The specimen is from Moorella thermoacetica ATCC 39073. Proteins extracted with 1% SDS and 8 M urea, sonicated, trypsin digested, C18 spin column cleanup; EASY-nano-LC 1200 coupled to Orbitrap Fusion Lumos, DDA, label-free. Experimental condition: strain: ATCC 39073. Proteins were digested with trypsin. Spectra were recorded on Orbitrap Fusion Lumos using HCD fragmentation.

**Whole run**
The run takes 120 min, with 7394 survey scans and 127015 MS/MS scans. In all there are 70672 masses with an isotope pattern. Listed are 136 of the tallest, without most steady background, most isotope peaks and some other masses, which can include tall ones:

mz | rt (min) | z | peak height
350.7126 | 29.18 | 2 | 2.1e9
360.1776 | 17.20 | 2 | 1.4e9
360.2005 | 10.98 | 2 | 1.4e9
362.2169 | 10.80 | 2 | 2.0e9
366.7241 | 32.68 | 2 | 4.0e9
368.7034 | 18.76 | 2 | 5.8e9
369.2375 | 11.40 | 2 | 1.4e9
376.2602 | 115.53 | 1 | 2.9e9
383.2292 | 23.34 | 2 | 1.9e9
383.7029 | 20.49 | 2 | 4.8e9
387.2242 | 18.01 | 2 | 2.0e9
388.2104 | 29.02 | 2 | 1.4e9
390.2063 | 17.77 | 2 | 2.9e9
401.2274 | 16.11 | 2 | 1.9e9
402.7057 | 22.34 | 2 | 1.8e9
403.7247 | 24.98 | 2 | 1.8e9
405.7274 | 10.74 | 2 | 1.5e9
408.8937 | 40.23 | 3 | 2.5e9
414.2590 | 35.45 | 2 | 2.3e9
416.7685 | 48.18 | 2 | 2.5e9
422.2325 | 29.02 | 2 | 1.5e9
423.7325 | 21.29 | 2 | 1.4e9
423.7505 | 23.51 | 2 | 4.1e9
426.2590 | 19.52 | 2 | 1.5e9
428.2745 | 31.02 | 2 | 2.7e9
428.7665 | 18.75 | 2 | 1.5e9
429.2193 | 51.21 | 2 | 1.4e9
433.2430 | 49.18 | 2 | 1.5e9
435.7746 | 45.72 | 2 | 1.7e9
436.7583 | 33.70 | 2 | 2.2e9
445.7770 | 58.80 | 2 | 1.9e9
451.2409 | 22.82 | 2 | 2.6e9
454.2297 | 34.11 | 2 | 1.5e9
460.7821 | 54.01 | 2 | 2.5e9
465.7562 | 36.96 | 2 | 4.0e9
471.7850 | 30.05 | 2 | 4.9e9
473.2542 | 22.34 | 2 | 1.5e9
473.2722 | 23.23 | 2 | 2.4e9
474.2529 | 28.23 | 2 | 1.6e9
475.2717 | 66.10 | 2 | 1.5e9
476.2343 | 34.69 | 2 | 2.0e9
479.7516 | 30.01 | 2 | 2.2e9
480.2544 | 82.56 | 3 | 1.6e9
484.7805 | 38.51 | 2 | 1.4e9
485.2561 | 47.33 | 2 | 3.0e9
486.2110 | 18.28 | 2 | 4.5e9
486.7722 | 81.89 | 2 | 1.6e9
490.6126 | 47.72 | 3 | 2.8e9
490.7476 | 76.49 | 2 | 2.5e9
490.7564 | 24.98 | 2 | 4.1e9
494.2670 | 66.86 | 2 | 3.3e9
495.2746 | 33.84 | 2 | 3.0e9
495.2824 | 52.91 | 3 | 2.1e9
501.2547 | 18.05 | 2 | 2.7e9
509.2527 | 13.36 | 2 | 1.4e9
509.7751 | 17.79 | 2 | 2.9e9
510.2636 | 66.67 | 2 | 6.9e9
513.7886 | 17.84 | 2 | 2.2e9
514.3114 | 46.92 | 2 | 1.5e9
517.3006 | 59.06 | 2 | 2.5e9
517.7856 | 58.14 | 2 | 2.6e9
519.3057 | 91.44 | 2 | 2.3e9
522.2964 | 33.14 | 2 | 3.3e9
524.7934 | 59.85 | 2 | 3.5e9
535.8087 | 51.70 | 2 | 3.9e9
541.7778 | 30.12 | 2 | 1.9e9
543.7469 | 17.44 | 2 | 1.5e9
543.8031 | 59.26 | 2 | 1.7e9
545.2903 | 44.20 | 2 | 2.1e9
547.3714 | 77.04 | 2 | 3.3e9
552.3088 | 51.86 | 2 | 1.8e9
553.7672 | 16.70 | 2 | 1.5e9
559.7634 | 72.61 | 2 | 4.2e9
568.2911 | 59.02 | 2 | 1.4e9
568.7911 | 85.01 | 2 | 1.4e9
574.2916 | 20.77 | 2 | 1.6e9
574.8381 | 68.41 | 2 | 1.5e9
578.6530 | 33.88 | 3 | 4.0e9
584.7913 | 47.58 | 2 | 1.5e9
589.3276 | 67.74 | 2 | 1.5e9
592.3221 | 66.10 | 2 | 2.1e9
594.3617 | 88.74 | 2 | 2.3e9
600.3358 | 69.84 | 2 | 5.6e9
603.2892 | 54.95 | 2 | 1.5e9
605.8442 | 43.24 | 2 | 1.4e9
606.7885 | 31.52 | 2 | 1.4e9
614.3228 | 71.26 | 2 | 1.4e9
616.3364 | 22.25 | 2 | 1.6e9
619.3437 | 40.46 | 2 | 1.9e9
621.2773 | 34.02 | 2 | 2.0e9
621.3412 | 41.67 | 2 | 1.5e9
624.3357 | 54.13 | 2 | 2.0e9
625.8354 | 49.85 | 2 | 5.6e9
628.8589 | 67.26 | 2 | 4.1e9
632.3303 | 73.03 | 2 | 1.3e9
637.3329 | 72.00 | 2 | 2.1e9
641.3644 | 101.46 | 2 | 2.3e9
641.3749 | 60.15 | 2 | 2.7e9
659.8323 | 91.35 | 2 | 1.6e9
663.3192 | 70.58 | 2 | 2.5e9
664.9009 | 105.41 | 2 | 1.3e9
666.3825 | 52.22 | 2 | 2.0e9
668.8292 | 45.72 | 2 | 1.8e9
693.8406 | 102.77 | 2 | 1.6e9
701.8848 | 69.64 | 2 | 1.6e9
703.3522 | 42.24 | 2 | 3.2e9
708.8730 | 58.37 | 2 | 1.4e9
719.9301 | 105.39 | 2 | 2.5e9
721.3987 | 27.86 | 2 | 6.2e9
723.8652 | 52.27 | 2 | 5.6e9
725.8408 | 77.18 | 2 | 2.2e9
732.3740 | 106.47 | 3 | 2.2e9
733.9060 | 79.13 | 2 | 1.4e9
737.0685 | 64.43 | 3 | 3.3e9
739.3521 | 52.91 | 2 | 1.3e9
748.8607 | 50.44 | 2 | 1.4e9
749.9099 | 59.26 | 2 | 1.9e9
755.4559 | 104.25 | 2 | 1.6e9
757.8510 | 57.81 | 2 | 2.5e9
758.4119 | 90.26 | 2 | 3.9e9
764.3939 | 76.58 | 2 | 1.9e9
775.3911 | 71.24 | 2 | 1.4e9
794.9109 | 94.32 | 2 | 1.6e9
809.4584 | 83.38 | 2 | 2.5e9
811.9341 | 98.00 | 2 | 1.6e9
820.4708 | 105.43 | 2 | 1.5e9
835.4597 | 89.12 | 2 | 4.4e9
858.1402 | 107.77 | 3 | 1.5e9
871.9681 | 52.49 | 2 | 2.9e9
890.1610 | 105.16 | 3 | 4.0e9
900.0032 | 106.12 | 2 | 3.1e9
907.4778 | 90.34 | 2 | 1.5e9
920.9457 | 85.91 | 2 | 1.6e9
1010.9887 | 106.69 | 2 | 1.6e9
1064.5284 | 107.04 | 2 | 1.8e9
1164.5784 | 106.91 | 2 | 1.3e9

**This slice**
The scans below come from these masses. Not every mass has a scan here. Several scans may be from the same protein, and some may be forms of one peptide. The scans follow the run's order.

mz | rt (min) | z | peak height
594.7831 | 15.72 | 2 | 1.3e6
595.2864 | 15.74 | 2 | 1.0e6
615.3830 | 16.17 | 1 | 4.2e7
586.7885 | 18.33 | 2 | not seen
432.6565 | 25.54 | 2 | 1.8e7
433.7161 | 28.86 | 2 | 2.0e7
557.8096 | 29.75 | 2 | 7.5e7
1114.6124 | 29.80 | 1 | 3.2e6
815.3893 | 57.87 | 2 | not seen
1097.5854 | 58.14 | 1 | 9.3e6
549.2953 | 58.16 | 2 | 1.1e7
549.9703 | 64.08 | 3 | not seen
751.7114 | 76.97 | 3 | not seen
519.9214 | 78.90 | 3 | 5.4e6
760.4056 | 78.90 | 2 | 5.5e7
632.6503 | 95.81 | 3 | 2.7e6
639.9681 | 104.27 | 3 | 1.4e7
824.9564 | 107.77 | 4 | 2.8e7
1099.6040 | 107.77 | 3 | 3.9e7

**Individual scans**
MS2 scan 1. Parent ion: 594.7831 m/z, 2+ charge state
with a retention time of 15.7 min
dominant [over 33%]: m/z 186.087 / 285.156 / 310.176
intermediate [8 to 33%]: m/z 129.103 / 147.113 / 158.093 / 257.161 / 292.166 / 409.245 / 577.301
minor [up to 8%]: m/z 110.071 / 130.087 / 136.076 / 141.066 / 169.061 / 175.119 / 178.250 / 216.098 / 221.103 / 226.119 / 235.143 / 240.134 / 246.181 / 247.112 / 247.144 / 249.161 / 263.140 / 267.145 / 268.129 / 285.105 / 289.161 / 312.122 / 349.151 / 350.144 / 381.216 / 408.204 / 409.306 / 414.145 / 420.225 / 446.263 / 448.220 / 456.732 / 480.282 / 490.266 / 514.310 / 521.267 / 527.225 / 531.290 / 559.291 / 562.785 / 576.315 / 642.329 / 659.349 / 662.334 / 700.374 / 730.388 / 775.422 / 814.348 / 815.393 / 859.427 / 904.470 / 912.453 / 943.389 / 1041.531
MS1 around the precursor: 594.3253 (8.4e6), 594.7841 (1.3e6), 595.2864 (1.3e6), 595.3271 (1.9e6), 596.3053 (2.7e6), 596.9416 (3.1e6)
ID: M[Oxidation]HEITDAEVK (confidence 0.90)
Fragment matches: imm(H) (110.071) | y1-H2O (129.103) | y1-NH3 (130.087) | y1 (147.113) | b2-CH4SO (221.103) | y2 (246.181) | b2 (285.105) | b3 (414.145) | y4 (446.263) | y9++ (521.267) | b4 (527.225) | p-CH4SO++ (562.785) | y6 (662.334) | y7 (775.422) | b7 (814.348) | y8 (904.470) | b8 (943.389) | y9 (1041.531)

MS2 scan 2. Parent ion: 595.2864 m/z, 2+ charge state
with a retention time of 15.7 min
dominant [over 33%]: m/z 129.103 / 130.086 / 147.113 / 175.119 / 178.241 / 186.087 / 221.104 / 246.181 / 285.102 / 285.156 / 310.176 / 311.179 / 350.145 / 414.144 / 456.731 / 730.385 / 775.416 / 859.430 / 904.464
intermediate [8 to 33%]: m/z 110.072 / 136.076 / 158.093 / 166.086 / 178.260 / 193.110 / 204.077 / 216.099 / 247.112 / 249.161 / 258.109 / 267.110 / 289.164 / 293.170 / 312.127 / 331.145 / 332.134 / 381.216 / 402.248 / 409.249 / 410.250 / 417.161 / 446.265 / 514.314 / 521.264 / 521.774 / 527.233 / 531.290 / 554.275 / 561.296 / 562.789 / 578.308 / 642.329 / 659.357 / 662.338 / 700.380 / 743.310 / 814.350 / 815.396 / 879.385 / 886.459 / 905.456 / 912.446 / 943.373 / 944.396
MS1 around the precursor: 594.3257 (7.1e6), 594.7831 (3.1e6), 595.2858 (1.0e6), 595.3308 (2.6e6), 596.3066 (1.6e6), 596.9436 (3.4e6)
ID: M[Oxidation]HEITDAEVK as its M+1 isotope (confidence 0.99)
Fragment matches: imm(H) (110.072) | y1-H2O (129.103) | y1-NH3 (130.086) | y1 (147.113) | b2-CH4SO (221.104) | y2 (246.181) | b2 (285.102) | b3-CH4SO (350.145) | b3 (414.144) | internal TDAE (417.161) | y4 (446.265) | y9++ (521.264) | b4 (527.233) | y5 (561.296) | y6 (662.338) | b6 (743.310) | y7 (775.416) | b7 (814.350) | b8-CH4SO (879.385) | y8-H2O (886.459) | y8 (904.464) | b8 (943.373)

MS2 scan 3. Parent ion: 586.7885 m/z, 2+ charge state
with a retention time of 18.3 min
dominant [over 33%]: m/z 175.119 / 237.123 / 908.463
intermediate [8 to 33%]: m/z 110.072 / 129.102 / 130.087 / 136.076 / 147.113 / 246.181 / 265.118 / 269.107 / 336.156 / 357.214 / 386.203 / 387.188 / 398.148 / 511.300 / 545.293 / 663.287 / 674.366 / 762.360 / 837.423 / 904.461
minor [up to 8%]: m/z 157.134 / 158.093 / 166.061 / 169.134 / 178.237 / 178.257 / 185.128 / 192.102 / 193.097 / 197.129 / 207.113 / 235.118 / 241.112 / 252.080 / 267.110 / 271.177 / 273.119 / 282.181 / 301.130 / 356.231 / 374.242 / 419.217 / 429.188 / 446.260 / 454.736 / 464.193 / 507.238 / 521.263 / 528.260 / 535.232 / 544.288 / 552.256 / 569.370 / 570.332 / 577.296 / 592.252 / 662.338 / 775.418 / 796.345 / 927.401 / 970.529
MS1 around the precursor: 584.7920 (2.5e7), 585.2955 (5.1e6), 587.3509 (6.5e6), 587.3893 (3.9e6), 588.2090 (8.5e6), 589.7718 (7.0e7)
Relative to scan 1, the neutral mass is about 15.99 Da lighter. Recurring here: scan 1's y1, y2, y4, y6, y7, y8 and y9++. Shifted by that mass: that scan's b3 to 398.148.
ID: MHEITDAEVK (confidence 0.90)
Fragment matches: imm(H) (110.072) | y1-H2O (129.102) | y1-NH3 (130.087) | y1 (147.113) | a2 (241.112) | y2 (246.181) | b2 (269.107) | y3-H2O (357.214) | b3 (398.148) | y4 (446.260) | b8++ (464.193) | y9++ (521.263) | y6 (662.338) | y7 (775.418) | y8 (904.461)

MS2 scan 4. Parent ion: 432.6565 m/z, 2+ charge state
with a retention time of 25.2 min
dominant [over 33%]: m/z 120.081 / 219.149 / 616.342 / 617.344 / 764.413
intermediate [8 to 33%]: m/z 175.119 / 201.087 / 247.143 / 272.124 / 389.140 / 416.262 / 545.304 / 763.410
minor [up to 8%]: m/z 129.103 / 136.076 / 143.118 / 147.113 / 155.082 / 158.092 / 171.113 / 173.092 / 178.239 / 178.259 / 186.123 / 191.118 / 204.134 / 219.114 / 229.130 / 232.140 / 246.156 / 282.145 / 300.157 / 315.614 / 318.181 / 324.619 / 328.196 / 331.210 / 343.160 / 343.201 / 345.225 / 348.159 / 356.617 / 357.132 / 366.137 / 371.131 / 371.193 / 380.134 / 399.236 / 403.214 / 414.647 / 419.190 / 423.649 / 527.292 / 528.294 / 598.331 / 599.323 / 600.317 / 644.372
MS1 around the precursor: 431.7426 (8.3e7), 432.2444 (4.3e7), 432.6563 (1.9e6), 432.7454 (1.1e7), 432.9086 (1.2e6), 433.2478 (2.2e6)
ID: unidentified
Some peaks fit a peptide that may have been co-isolated: VFAEAVAR (2+), giving y1 (175.119) | y2 (246.156) | b2 (247.143) | b3 (318.181) | y3 (345.225) | y4 (416.262) | y5 (545.304) | y6 (616.342) | y7 (763.410)

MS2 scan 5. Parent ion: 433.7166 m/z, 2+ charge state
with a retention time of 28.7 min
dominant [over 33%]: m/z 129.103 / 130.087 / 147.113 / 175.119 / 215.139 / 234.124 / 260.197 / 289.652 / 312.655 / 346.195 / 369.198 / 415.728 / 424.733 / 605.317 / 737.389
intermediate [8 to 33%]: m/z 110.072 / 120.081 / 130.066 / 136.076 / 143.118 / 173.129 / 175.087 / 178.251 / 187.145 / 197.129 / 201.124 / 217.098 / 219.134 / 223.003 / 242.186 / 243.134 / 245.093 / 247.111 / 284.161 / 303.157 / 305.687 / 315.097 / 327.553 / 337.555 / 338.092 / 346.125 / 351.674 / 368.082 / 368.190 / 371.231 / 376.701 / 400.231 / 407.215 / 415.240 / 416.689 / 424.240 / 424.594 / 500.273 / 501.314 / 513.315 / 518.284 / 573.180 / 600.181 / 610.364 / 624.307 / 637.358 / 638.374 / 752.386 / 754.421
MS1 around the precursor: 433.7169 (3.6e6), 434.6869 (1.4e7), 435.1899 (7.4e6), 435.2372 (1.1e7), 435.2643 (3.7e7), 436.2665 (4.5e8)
ID: NFSEELK (confidence 0.99)
Fragment matches: imm(F) (120.081) | y1-H2O (129.103) | y1-NH3 (130.087) | y1 (147.113) | a2 (234.124) | y2-H2O (242.186) | b2-NH3 (245.093) | y2 (260.197) | y5++ (303.157) | internal SEE (346.125) | y3-H2O (371.231) | y6++ (376.701) | y4-H2O (500.273) | y4 (518.284) | y5 (605.317) | y6 (752.386)

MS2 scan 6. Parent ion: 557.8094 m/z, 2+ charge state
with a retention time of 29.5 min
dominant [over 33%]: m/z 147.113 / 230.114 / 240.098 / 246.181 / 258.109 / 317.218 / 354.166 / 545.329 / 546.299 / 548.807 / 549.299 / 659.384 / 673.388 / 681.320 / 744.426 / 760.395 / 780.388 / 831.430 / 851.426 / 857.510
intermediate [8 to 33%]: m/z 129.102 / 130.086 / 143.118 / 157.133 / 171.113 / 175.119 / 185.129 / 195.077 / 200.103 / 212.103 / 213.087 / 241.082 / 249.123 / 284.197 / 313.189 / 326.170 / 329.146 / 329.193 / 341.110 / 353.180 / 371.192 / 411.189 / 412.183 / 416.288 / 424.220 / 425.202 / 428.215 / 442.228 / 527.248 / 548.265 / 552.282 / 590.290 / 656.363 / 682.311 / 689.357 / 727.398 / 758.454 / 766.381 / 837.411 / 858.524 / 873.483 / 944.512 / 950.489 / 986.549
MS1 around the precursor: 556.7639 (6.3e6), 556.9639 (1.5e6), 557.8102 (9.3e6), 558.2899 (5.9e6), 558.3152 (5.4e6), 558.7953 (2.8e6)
ID: QELAQEVAVK (confidence 0.99)
Fragment matches: y1-H2O (129.102) | y1-NH3 (130.086) | internal VA-CO (143.118) | y1 (147.113) | internal LA-CO (157.133) | internal VA (171.113) | internal LA (185.129) | internal AQ (200.103) | a2 (230.114) | b2-H2O (240.098) | b2-NH3 (241.082) | y2 (246.181) | b2 (258.109) | internal LAQ (313.189) | y3 (317.218) | internal AQE (329.146) | b3-H2O (353.180) | b3-NH3 (354.166) | b3 (371.192) | y4 (416.288) | b4-H2O (424.220) | b4-NH3 (425.202) | internal AQEV (428.215) | b4 (442.228) | y5 (545.329) | p-H2O++ (548.807) | p-NH3++ (549.299) | b5-H2O (552.282) | y6-NH3 (656.363) | y6 (673.388) | b6-H2O (681.320) | y7-NH3 (727.398) | y7 (744.426) | b7-H2O (780.388) | b8-H2O (851.426) | y8 (857.510) | b9-H2O (950.489) | y9 (986.549)
Likely co-fragmented peptide: QNDVLGTVNR (2+), giving y1 (175.119) | y5 (546.299) | y6 (659.384) | y7 (758.454) | y8 (873.483)

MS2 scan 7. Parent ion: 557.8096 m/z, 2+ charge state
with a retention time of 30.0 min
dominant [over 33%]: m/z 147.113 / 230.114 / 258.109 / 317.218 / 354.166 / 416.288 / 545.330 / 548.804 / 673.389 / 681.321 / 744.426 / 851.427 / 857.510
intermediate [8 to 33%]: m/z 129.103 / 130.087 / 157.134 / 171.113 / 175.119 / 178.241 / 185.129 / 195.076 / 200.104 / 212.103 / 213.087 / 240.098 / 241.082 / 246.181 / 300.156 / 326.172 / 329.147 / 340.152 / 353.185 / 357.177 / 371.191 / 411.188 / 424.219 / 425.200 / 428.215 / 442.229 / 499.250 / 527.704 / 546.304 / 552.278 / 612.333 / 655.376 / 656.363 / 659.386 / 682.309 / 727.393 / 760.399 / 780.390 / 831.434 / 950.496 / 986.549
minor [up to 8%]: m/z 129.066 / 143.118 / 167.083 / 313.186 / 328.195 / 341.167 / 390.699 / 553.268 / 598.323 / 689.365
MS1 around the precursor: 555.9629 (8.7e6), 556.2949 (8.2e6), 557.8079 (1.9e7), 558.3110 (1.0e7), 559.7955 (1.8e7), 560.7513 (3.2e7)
Same precursor as scan 6 and at about the same time. Recurring here: that scan's y2, y3, y4, y5, y6, y7, y8 and y9.
ID: QELAQEVAVK (confidence 0.99)
Fragment matches: y1-H2O (129.103) | y1-NH3 (130.087) | internal VA-CO (143.118) | y1 (147.113) | internal LA-CO (157.134) | internal VA (171.113) | internal LA (185.129) | internal AQ (200.104) | a2 (230.114) | b2-H2O (240.098) | b2-NH3 (241.082) | y2 (246.181) | b2 (258.109) | internal EVA (300.156) | internal LAQ (313.186) | y3 (317.218) | y6-H2O++ (328.195) | internal AQE (329.147) | b3-H2O (353.185) | b3-NH3 (354.166) | internal QEV (357.177) | b3 (371.191) | y4 (416.288) | b4-H2O (424.219) | b4-NH3 (425.200) | internal AQEV (428.215) | b4 (442.229) | y5 (545.330) | p-H2O++ (548.804) | b5-H2O (552.278) | b5-NH3 (553.268) | y6-H2O (655.376) | y6-NH3 (656.363) | y6 (673.389) | b6-H2O (681.321) | b6-NH3 (682.309) | y7-NH3 (727.393) | y7 (744.426) | b7-H2O (780.390) | b8-H2O (851.427) | y8 (857.510) | b9-H2O (950.496) | y9 (986.549)

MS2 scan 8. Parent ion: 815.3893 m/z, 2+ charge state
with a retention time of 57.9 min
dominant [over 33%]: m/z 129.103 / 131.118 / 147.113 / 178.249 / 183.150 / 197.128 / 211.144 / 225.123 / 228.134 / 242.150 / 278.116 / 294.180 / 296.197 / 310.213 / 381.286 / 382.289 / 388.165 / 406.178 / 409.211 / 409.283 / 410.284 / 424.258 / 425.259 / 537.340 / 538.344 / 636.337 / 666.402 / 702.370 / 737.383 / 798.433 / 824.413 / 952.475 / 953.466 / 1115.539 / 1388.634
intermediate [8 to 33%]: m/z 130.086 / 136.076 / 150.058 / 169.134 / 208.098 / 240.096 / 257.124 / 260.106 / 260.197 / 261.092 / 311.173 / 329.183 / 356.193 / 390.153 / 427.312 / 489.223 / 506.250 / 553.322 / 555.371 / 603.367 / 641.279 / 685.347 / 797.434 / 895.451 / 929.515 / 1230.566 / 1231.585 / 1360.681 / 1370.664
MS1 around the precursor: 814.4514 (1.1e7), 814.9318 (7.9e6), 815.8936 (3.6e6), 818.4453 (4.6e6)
ID: LQSADYGASTGGIDFK (confidence 0.99)
Fragment matches: y1-H2O (129.103) | y1-NH3 (130.086) | imm(Y) (136.076) | y1 (147.113) | b2-NH3 (225.123) | internal GGI (228.134) | b2 (242.150) | y2 (294.180) | b3-H2O (311.173) | b3 (329.183) | y3 (409.211) | y6 (636.337) | y7 (737.383) | y8 (824.413) | y9 (895.451) | y10 (952.475) | y11 (1115.539) | y12 (1230.566) | y14 (1388.634)

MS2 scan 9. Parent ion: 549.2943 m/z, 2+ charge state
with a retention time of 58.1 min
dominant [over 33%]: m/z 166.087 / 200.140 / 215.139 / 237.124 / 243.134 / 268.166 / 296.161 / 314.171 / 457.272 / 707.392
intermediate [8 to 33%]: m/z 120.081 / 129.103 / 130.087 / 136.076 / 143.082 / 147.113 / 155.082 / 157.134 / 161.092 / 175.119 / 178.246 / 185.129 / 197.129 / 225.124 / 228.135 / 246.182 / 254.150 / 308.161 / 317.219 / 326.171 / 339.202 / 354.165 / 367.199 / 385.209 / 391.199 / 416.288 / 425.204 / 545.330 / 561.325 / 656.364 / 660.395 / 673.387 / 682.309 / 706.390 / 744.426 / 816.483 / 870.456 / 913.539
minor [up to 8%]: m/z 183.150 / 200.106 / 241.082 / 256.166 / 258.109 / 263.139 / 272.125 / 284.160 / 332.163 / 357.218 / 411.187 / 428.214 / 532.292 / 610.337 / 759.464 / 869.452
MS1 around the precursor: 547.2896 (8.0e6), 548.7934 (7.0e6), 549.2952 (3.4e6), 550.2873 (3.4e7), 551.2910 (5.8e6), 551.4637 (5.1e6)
Compared with scan 6, this peptide measures about 17.03 Da lighter. Recurring here: scan 6's y1, y2, y3, y4, y5, y6 and y7. Shifted by that mass: scan 6's b2 to 241.082, b3 to 354.165, b4 to 425.204.
ID: [Gln->pyro-Glu]-QELAQEVAVK (confidence 0.99)
Fragment matches: y1-H2O (129.103) | y1-NH3 (130.087) | y1 (147.113) | b2 (241.082) | y2 (246.182) | y3 (317.219) | a3 (326.171) | b3 (354.165) | y4 (416.288) | b4 (425.204) | y5 (545.330) | y6-NH3 (656.364) | y6 (673.387) | b6 (682.309) | y7 (744.426)
Likely co-fragmented peptide: ALPGVVALTEK (2+), giving b2 (185.129) | b4 (339.202) | y5 (561.325) | y6 (660.395) | y7 (759.464) | y8 (816.483) | y9 (913.539)

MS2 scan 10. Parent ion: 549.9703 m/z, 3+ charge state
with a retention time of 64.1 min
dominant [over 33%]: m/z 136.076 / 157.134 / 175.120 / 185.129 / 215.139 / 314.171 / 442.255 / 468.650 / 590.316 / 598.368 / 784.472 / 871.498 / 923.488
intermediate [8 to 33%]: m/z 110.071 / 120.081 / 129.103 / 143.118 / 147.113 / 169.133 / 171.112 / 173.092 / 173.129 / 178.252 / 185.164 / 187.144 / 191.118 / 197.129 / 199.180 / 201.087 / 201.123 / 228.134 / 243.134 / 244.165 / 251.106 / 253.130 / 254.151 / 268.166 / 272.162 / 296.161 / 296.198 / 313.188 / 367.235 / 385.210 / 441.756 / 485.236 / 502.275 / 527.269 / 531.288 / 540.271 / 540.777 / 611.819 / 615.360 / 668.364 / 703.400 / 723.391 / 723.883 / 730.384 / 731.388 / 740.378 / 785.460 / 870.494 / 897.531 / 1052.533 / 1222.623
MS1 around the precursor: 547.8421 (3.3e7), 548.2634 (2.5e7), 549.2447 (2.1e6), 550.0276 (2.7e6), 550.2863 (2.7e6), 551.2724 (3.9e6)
ID: LAQLGIEGYLGEEKK (confidence 0.99)
Fragment matches: y1-H2O (129.103) | imm(Y) (136.076) | y1 (147.113) | a2 (157.134) | b2 (185.129) | b3-NH3 (296.161) | b3 (313.188) | y5 (590.316) | y11++ (611.819) | y12++ (668.364) | y6 (703.400) | y13-H2O++ (723.391) | y13-NH3++ (723.883) | y8 (923.488) | y9 (1052.533) | y11 (1222.623)

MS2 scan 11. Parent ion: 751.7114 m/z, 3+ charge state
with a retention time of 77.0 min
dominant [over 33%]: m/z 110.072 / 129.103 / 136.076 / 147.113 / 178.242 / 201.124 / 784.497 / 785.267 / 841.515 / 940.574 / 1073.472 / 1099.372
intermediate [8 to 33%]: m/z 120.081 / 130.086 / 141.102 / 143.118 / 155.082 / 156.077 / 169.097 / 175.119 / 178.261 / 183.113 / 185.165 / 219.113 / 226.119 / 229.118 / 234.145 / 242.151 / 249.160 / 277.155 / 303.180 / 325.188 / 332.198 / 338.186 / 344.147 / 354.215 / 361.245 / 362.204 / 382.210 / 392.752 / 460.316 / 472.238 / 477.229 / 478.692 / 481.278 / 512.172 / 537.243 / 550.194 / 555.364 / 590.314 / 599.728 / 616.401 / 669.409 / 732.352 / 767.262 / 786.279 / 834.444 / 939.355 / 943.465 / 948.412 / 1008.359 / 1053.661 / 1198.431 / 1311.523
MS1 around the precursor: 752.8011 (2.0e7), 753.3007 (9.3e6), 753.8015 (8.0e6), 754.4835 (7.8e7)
ID: no reliable match
Some peaks fit a peptide that may have been co-isolated: DSGDHEGSPGC[Carbamidomethyl]VLVGPAGVVTLK (3+), giving y1 (147.113) | y3 (361.245) | y4 (460.316) | b5 (512.172) | y6 (616.401) | y8 (784.497) | b8 (785.267) | y9 (841.515) | y11 (1053.661) | b11 (1099.372) | b13 (1311.523)

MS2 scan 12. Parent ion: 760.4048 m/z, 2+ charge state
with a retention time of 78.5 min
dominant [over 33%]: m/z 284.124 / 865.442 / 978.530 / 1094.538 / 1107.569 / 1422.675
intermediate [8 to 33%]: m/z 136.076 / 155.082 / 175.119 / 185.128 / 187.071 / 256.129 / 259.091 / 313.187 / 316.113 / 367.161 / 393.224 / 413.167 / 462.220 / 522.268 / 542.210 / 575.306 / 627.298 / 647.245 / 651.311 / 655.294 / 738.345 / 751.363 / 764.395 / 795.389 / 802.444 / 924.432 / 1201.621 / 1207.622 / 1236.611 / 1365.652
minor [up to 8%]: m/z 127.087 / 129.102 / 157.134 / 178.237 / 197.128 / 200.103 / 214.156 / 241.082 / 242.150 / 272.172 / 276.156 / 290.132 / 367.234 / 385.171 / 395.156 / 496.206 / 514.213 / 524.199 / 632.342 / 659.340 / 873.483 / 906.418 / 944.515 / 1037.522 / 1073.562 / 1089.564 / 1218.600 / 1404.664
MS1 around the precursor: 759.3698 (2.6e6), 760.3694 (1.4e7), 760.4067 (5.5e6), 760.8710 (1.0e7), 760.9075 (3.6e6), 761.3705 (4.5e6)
Against scan 10, the neutral mass is about 128.09 Da lighter. Recurring here: scan 10's b2 and b3. Moved by the same mass: that scan's y5 to 462.220 (y4 here), y6 to 575.306 (y5 here), y8 to 795.389 (y7 here), y9 to 924.432 (y8 here), y11 to 1094.538 (y10 here).
ID: LAQLGIEGYLGEEK (confidence 0.99)
Fragment matches: y1-H2O (129.102) | imm(Y) (136.076) | a2 (157.134) | b2 (185.128) | y2 (276.156) | b3 (313.187) | internal GEE (316.113) | y4 (462.220) | y5 (575.306) | y12-H2O++ (659.340) | y7 (795.389) | y8-H2O (906.418) | y8 (924.432) | y9 (1037.522) | y10 (1094.538) | y11 (1207.622)

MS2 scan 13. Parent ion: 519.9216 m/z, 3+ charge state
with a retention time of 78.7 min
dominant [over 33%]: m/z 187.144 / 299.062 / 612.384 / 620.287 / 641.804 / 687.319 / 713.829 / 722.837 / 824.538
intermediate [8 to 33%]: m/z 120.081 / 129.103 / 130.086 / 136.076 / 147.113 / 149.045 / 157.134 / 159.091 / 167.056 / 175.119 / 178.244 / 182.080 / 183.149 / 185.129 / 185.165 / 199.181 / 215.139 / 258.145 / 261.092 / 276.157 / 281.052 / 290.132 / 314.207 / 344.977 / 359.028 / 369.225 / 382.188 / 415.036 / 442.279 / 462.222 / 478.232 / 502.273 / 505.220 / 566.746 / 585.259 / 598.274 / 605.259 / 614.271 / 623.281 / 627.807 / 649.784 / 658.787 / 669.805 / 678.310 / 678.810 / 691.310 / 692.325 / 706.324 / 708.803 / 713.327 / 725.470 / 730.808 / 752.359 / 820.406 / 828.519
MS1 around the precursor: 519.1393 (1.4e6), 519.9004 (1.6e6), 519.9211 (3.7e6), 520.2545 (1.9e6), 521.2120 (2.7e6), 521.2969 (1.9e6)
Relative to scan 12, this peptide measures about 37.95 Da heavier. The peaks in common include that scan's b2, y2 and y4.
ID: LAQLGIEGYLGEEK, carrying a calcium ion in place of two protons (+37.947 Da) at an undetermined site (confidence 0.90)
Fragment matches: y1-H2O (129.103) | y1-NH3 (130.086) | imm(Y) (136.076) | y1 (147.113) | a2 (157.134) | b2 (185.129) | y2-H2O (258.145) | y2 (276.157) | y4 (462.222) | y10++ (566.746) | y11++ (623.281) | y12-H2O++ (678.310) | y12-NH3++ (678.810) | y12++ (687.319) | y13-H2O++ (713.829) | y13++ (722.837)

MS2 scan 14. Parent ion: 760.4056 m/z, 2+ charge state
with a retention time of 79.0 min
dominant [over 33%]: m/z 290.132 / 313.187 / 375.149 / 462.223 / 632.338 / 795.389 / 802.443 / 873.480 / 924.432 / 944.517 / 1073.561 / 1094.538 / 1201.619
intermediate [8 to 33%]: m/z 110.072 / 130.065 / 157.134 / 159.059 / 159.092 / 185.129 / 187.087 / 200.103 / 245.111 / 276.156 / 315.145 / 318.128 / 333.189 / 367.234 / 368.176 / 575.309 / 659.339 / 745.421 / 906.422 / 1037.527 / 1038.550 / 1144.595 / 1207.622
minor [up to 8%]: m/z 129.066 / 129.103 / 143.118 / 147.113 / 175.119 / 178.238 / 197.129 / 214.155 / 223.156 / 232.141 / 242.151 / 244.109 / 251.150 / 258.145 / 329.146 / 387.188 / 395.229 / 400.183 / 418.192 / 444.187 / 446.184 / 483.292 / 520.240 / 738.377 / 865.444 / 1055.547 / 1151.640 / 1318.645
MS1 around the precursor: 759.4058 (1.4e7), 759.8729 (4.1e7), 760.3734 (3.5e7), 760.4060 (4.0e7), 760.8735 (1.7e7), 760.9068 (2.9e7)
The same precursor as scan 12. The peaks in common include scan 12's b3, y2, y4, y5, y7, y8, y10 and y11.
ID: LAQLGIEGYLGEEK (confidence 0.99)
Fragment matches: y1-H2O (129.103) | y1 (147.113) | a2 (157.134) | b2 (185.129) | y2-H2O (258.145) | y2 (276.156) | b3 (313.187) | y3-H2O (387.188) | y4 (462.223) | b5 (483.292) | y5 (575.309) | y12-H2O++ (659.339) | y7 (795.389) | y8-H2O (906.422) | y8 (924.432) | y10 (1094.538) | y11 (1207.622) | y12-NH3 (1318.645)

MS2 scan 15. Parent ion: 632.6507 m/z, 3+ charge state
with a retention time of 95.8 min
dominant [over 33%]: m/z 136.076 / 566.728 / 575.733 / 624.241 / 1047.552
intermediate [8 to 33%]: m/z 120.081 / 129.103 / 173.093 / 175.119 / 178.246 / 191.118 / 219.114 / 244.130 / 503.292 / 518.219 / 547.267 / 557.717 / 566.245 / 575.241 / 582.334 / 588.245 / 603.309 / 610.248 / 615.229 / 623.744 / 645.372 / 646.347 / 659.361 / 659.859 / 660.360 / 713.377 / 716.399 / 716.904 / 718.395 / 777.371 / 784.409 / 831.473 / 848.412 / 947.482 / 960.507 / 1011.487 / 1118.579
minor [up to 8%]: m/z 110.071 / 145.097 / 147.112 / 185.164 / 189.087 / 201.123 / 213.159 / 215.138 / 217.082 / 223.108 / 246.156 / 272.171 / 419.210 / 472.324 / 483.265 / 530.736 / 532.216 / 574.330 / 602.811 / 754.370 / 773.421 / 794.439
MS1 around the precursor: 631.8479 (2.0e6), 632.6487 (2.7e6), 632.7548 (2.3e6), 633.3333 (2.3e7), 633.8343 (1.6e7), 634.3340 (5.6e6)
ID: TAALGGVDSLYAMVQM[Oxidation]PR (confidence 0.99)
Fragment matches: imm(Y) (136.076) | a2 (145.097) | b2 (173.093) | y1 (175.119) | b3 (244.130) | y2 (272.171) | y3 (419.210) | y4-CH4SO (483.265) | y4 (547.267) | y5-CH4SO (582.334) | y5 (646.347) | y6-CH4SO (713.377) | b9-H2O (754.370) | y6 (777.371) | y7 (848.412) | y8-CH4SO (947.482) | y8 (1011.487)
Likely co-fragmented peptide: FASELDMLLAR (2+), giving b2 (219.114) | y2 (246.156) | y4 (472.324) | y6 (718.395) | y7 (831.473) | y9 (1047.552)

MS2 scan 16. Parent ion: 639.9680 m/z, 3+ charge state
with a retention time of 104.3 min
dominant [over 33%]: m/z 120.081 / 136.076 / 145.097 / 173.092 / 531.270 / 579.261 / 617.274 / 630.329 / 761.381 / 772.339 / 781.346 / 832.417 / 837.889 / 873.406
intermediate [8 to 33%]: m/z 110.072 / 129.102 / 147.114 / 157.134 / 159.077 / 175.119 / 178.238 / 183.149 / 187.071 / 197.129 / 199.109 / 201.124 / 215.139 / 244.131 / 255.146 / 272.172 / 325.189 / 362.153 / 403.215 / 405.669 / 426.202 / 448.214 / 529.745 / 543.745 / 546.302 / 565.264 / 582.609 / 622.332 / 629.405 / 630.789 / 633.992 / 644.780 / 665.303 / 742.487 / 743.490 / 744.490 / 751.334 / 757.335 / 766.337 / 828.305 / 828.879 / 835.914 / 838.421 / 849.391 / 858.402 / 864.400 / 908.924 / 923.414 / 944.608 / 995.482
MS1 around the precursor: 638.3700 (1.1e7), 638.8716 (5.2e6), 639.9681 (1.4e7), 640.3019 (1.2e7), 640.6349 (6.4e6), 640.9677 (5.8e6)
Relative to scan 15, this peptide measures about 21.95 Da heavier. Recurring here: scan 15's b2, b3, y1 and y2.
ID: TAALGGVDSLYAMVQMPR plus a calcium ion in place of two protons (+37.947 Da), site not determined (confidence 0.90)
Fragment matches: imm(Y) (136.076) | a2 (145.097) | b2 (173.092) | y1 (175.119) | internal SL (201.124) | b3 (244.131) | y2-NH3 (255.146) | y2 (272.172) | y3 (403.215) | y4 (531.270) | y16+++ (582.609) | y6 (761.381) | y14-H2O++ (772.339) | y14++ (781.346) | y15-H2O++ (828.879) | y7 (832.417) | y15++ (837.889) | y16-H2O++ (864.400) | y16++ (873.406) | y17++ (908.924) | b10 (923.414) | y8 (995.482)

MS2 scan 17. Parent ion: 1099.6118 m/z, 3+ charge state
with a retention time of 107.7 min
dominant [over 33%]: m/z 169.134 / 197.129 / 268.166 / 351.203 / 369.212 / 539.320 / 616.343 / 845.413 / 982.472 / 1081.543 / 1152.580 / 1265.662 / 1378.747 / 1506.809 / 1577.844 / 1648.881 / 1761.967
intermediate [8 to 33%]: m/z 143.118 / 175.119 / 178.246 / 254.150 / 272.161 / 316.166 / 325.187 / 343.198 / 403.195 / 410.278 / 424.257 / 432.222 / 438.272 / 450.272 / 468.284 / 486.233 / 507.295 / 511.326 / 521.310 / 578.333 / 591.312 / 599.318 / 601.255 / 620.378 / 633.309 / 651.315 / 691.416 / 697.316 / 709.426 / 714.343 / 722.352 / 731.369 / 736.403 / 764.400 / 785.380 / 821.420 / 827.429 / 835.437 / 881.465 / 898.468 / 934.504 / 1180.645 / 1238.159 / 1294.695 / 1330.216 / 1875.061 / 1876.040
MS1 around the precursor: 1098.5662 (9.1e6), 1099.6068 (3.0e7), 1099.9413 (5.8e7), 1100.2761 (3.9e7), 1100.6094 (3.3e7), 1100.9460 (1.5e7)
ID: GIPVATVAIDGATNAAILAAQILAVHNDALQER (confidence 0.90)
Fragment matches: a2 (143.118) | internal PV-CO (169.134) | y1 (175.119) | internal PV (197.129) | internal VAT-H2O (254.150) | b3 (268.166) | internal VAT (272.161) | internal ATVA (343.198) | internal PVAT (369.212) | a5 (410.278) | y3 (432.222) | b5 (438.272) | internal PVATV (468.284) | a6 (511.326) | b6-H2O (521.310) | b6 (539.320) | y5-NH3 (599.318) | y5 (616.343) | b7-H2O (620.378) | b8-H2O (691.416) | b8 (709.426) | y6-NH3 (714.343) | y6 (731.369) | y7 (845.413) | y8 (982.472) | y9 (1081.543) | y10 (1152.580) | y23++ (1180.645) | y24++ (1238.159) | y11 (1265.662) | y25++ (1294.695) | y26++ (1330.216) | y12 (1378.747) | y13 (1506.809) | y14 (1577.844) | y15 (1648.881) | y16 (1761.967) | y17 (1875.061)

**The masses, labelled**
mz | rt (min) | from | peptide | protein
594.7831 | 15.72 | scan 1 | M[Oxidation]HEITDAEVK | Uncharacterized protein (Q2RI18)
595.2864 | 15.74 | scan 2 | M[Oxidation]HEITDAEVK as its M+1 isotope | Uncharacterized protein (Q2RI18)
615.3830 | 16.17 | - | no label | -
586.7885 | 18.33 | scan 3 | MHEITDAEVK | Uncharacterized protein (Q2RI18)
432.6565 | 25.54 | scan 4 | no label | -
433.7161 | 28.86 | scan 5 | NFSEELK | Uncharacterized protein (Q2RI18)
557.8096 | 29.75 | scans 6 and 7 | QELAQEVAVK | purE
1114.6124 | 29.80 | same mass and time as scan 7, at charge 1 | QELAQEVAVK | purE
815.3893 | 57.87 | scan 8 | LQSADYGASTGGIDFK | Uncharacterized protein (Q2RI18)
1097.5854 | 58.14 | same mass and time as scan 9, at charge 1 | [Gln->pyro-Glu]-QELAQEVAVK | purE
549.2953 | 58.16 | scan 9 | [Gln->pyro-Glu]-QELAQEVAVK | purE
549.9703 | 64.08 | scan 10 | LAQLGIEGYLGEEKK | purE
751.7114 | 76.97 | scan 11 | no label | -
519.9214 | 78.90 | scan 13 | LAQLGIEGYLGEEK plus a calcium ion in place of two protons (+37.947 Da), site not determined | purE
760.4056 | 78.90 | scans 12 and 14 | LAQLGIEGYLGEEK | purE
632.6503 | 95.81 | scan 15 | TAALGGVDSLYAMVQM[Oxidation]PR | purE
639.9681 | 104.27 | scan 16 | TAALGGVDSLYAMVQMPR and a calcium ion in place of two protons (+37.947 Da), position not fixed by the fragments | purE
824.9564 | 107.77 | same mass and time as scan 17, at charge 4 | GIPVATVAIDGATNAAILAAQILAVHNDALQER | purE
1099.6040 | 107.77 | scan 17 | GIPVATVAIDGATNAAILAAQILAVHNDALQER | purE

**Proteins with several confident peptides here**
- Scans 1, 2, 3, 5 and 8: 3 peptides of Uncharacterized protein (Moth_1619, Q2RI18). These scans cover residues 34-40, 61-70 and 169-184 of its 269 residues.
- Scans 6, 7, 9, 10, 12, 13, 14, 15, 16 and 17: 5 peptides of N5-carboxyaminoimidazole ribonucleotide mutase (purE, Q2RGU0). These scans cover residues 91-141, 147-156 and 160-174 of its 174 residues.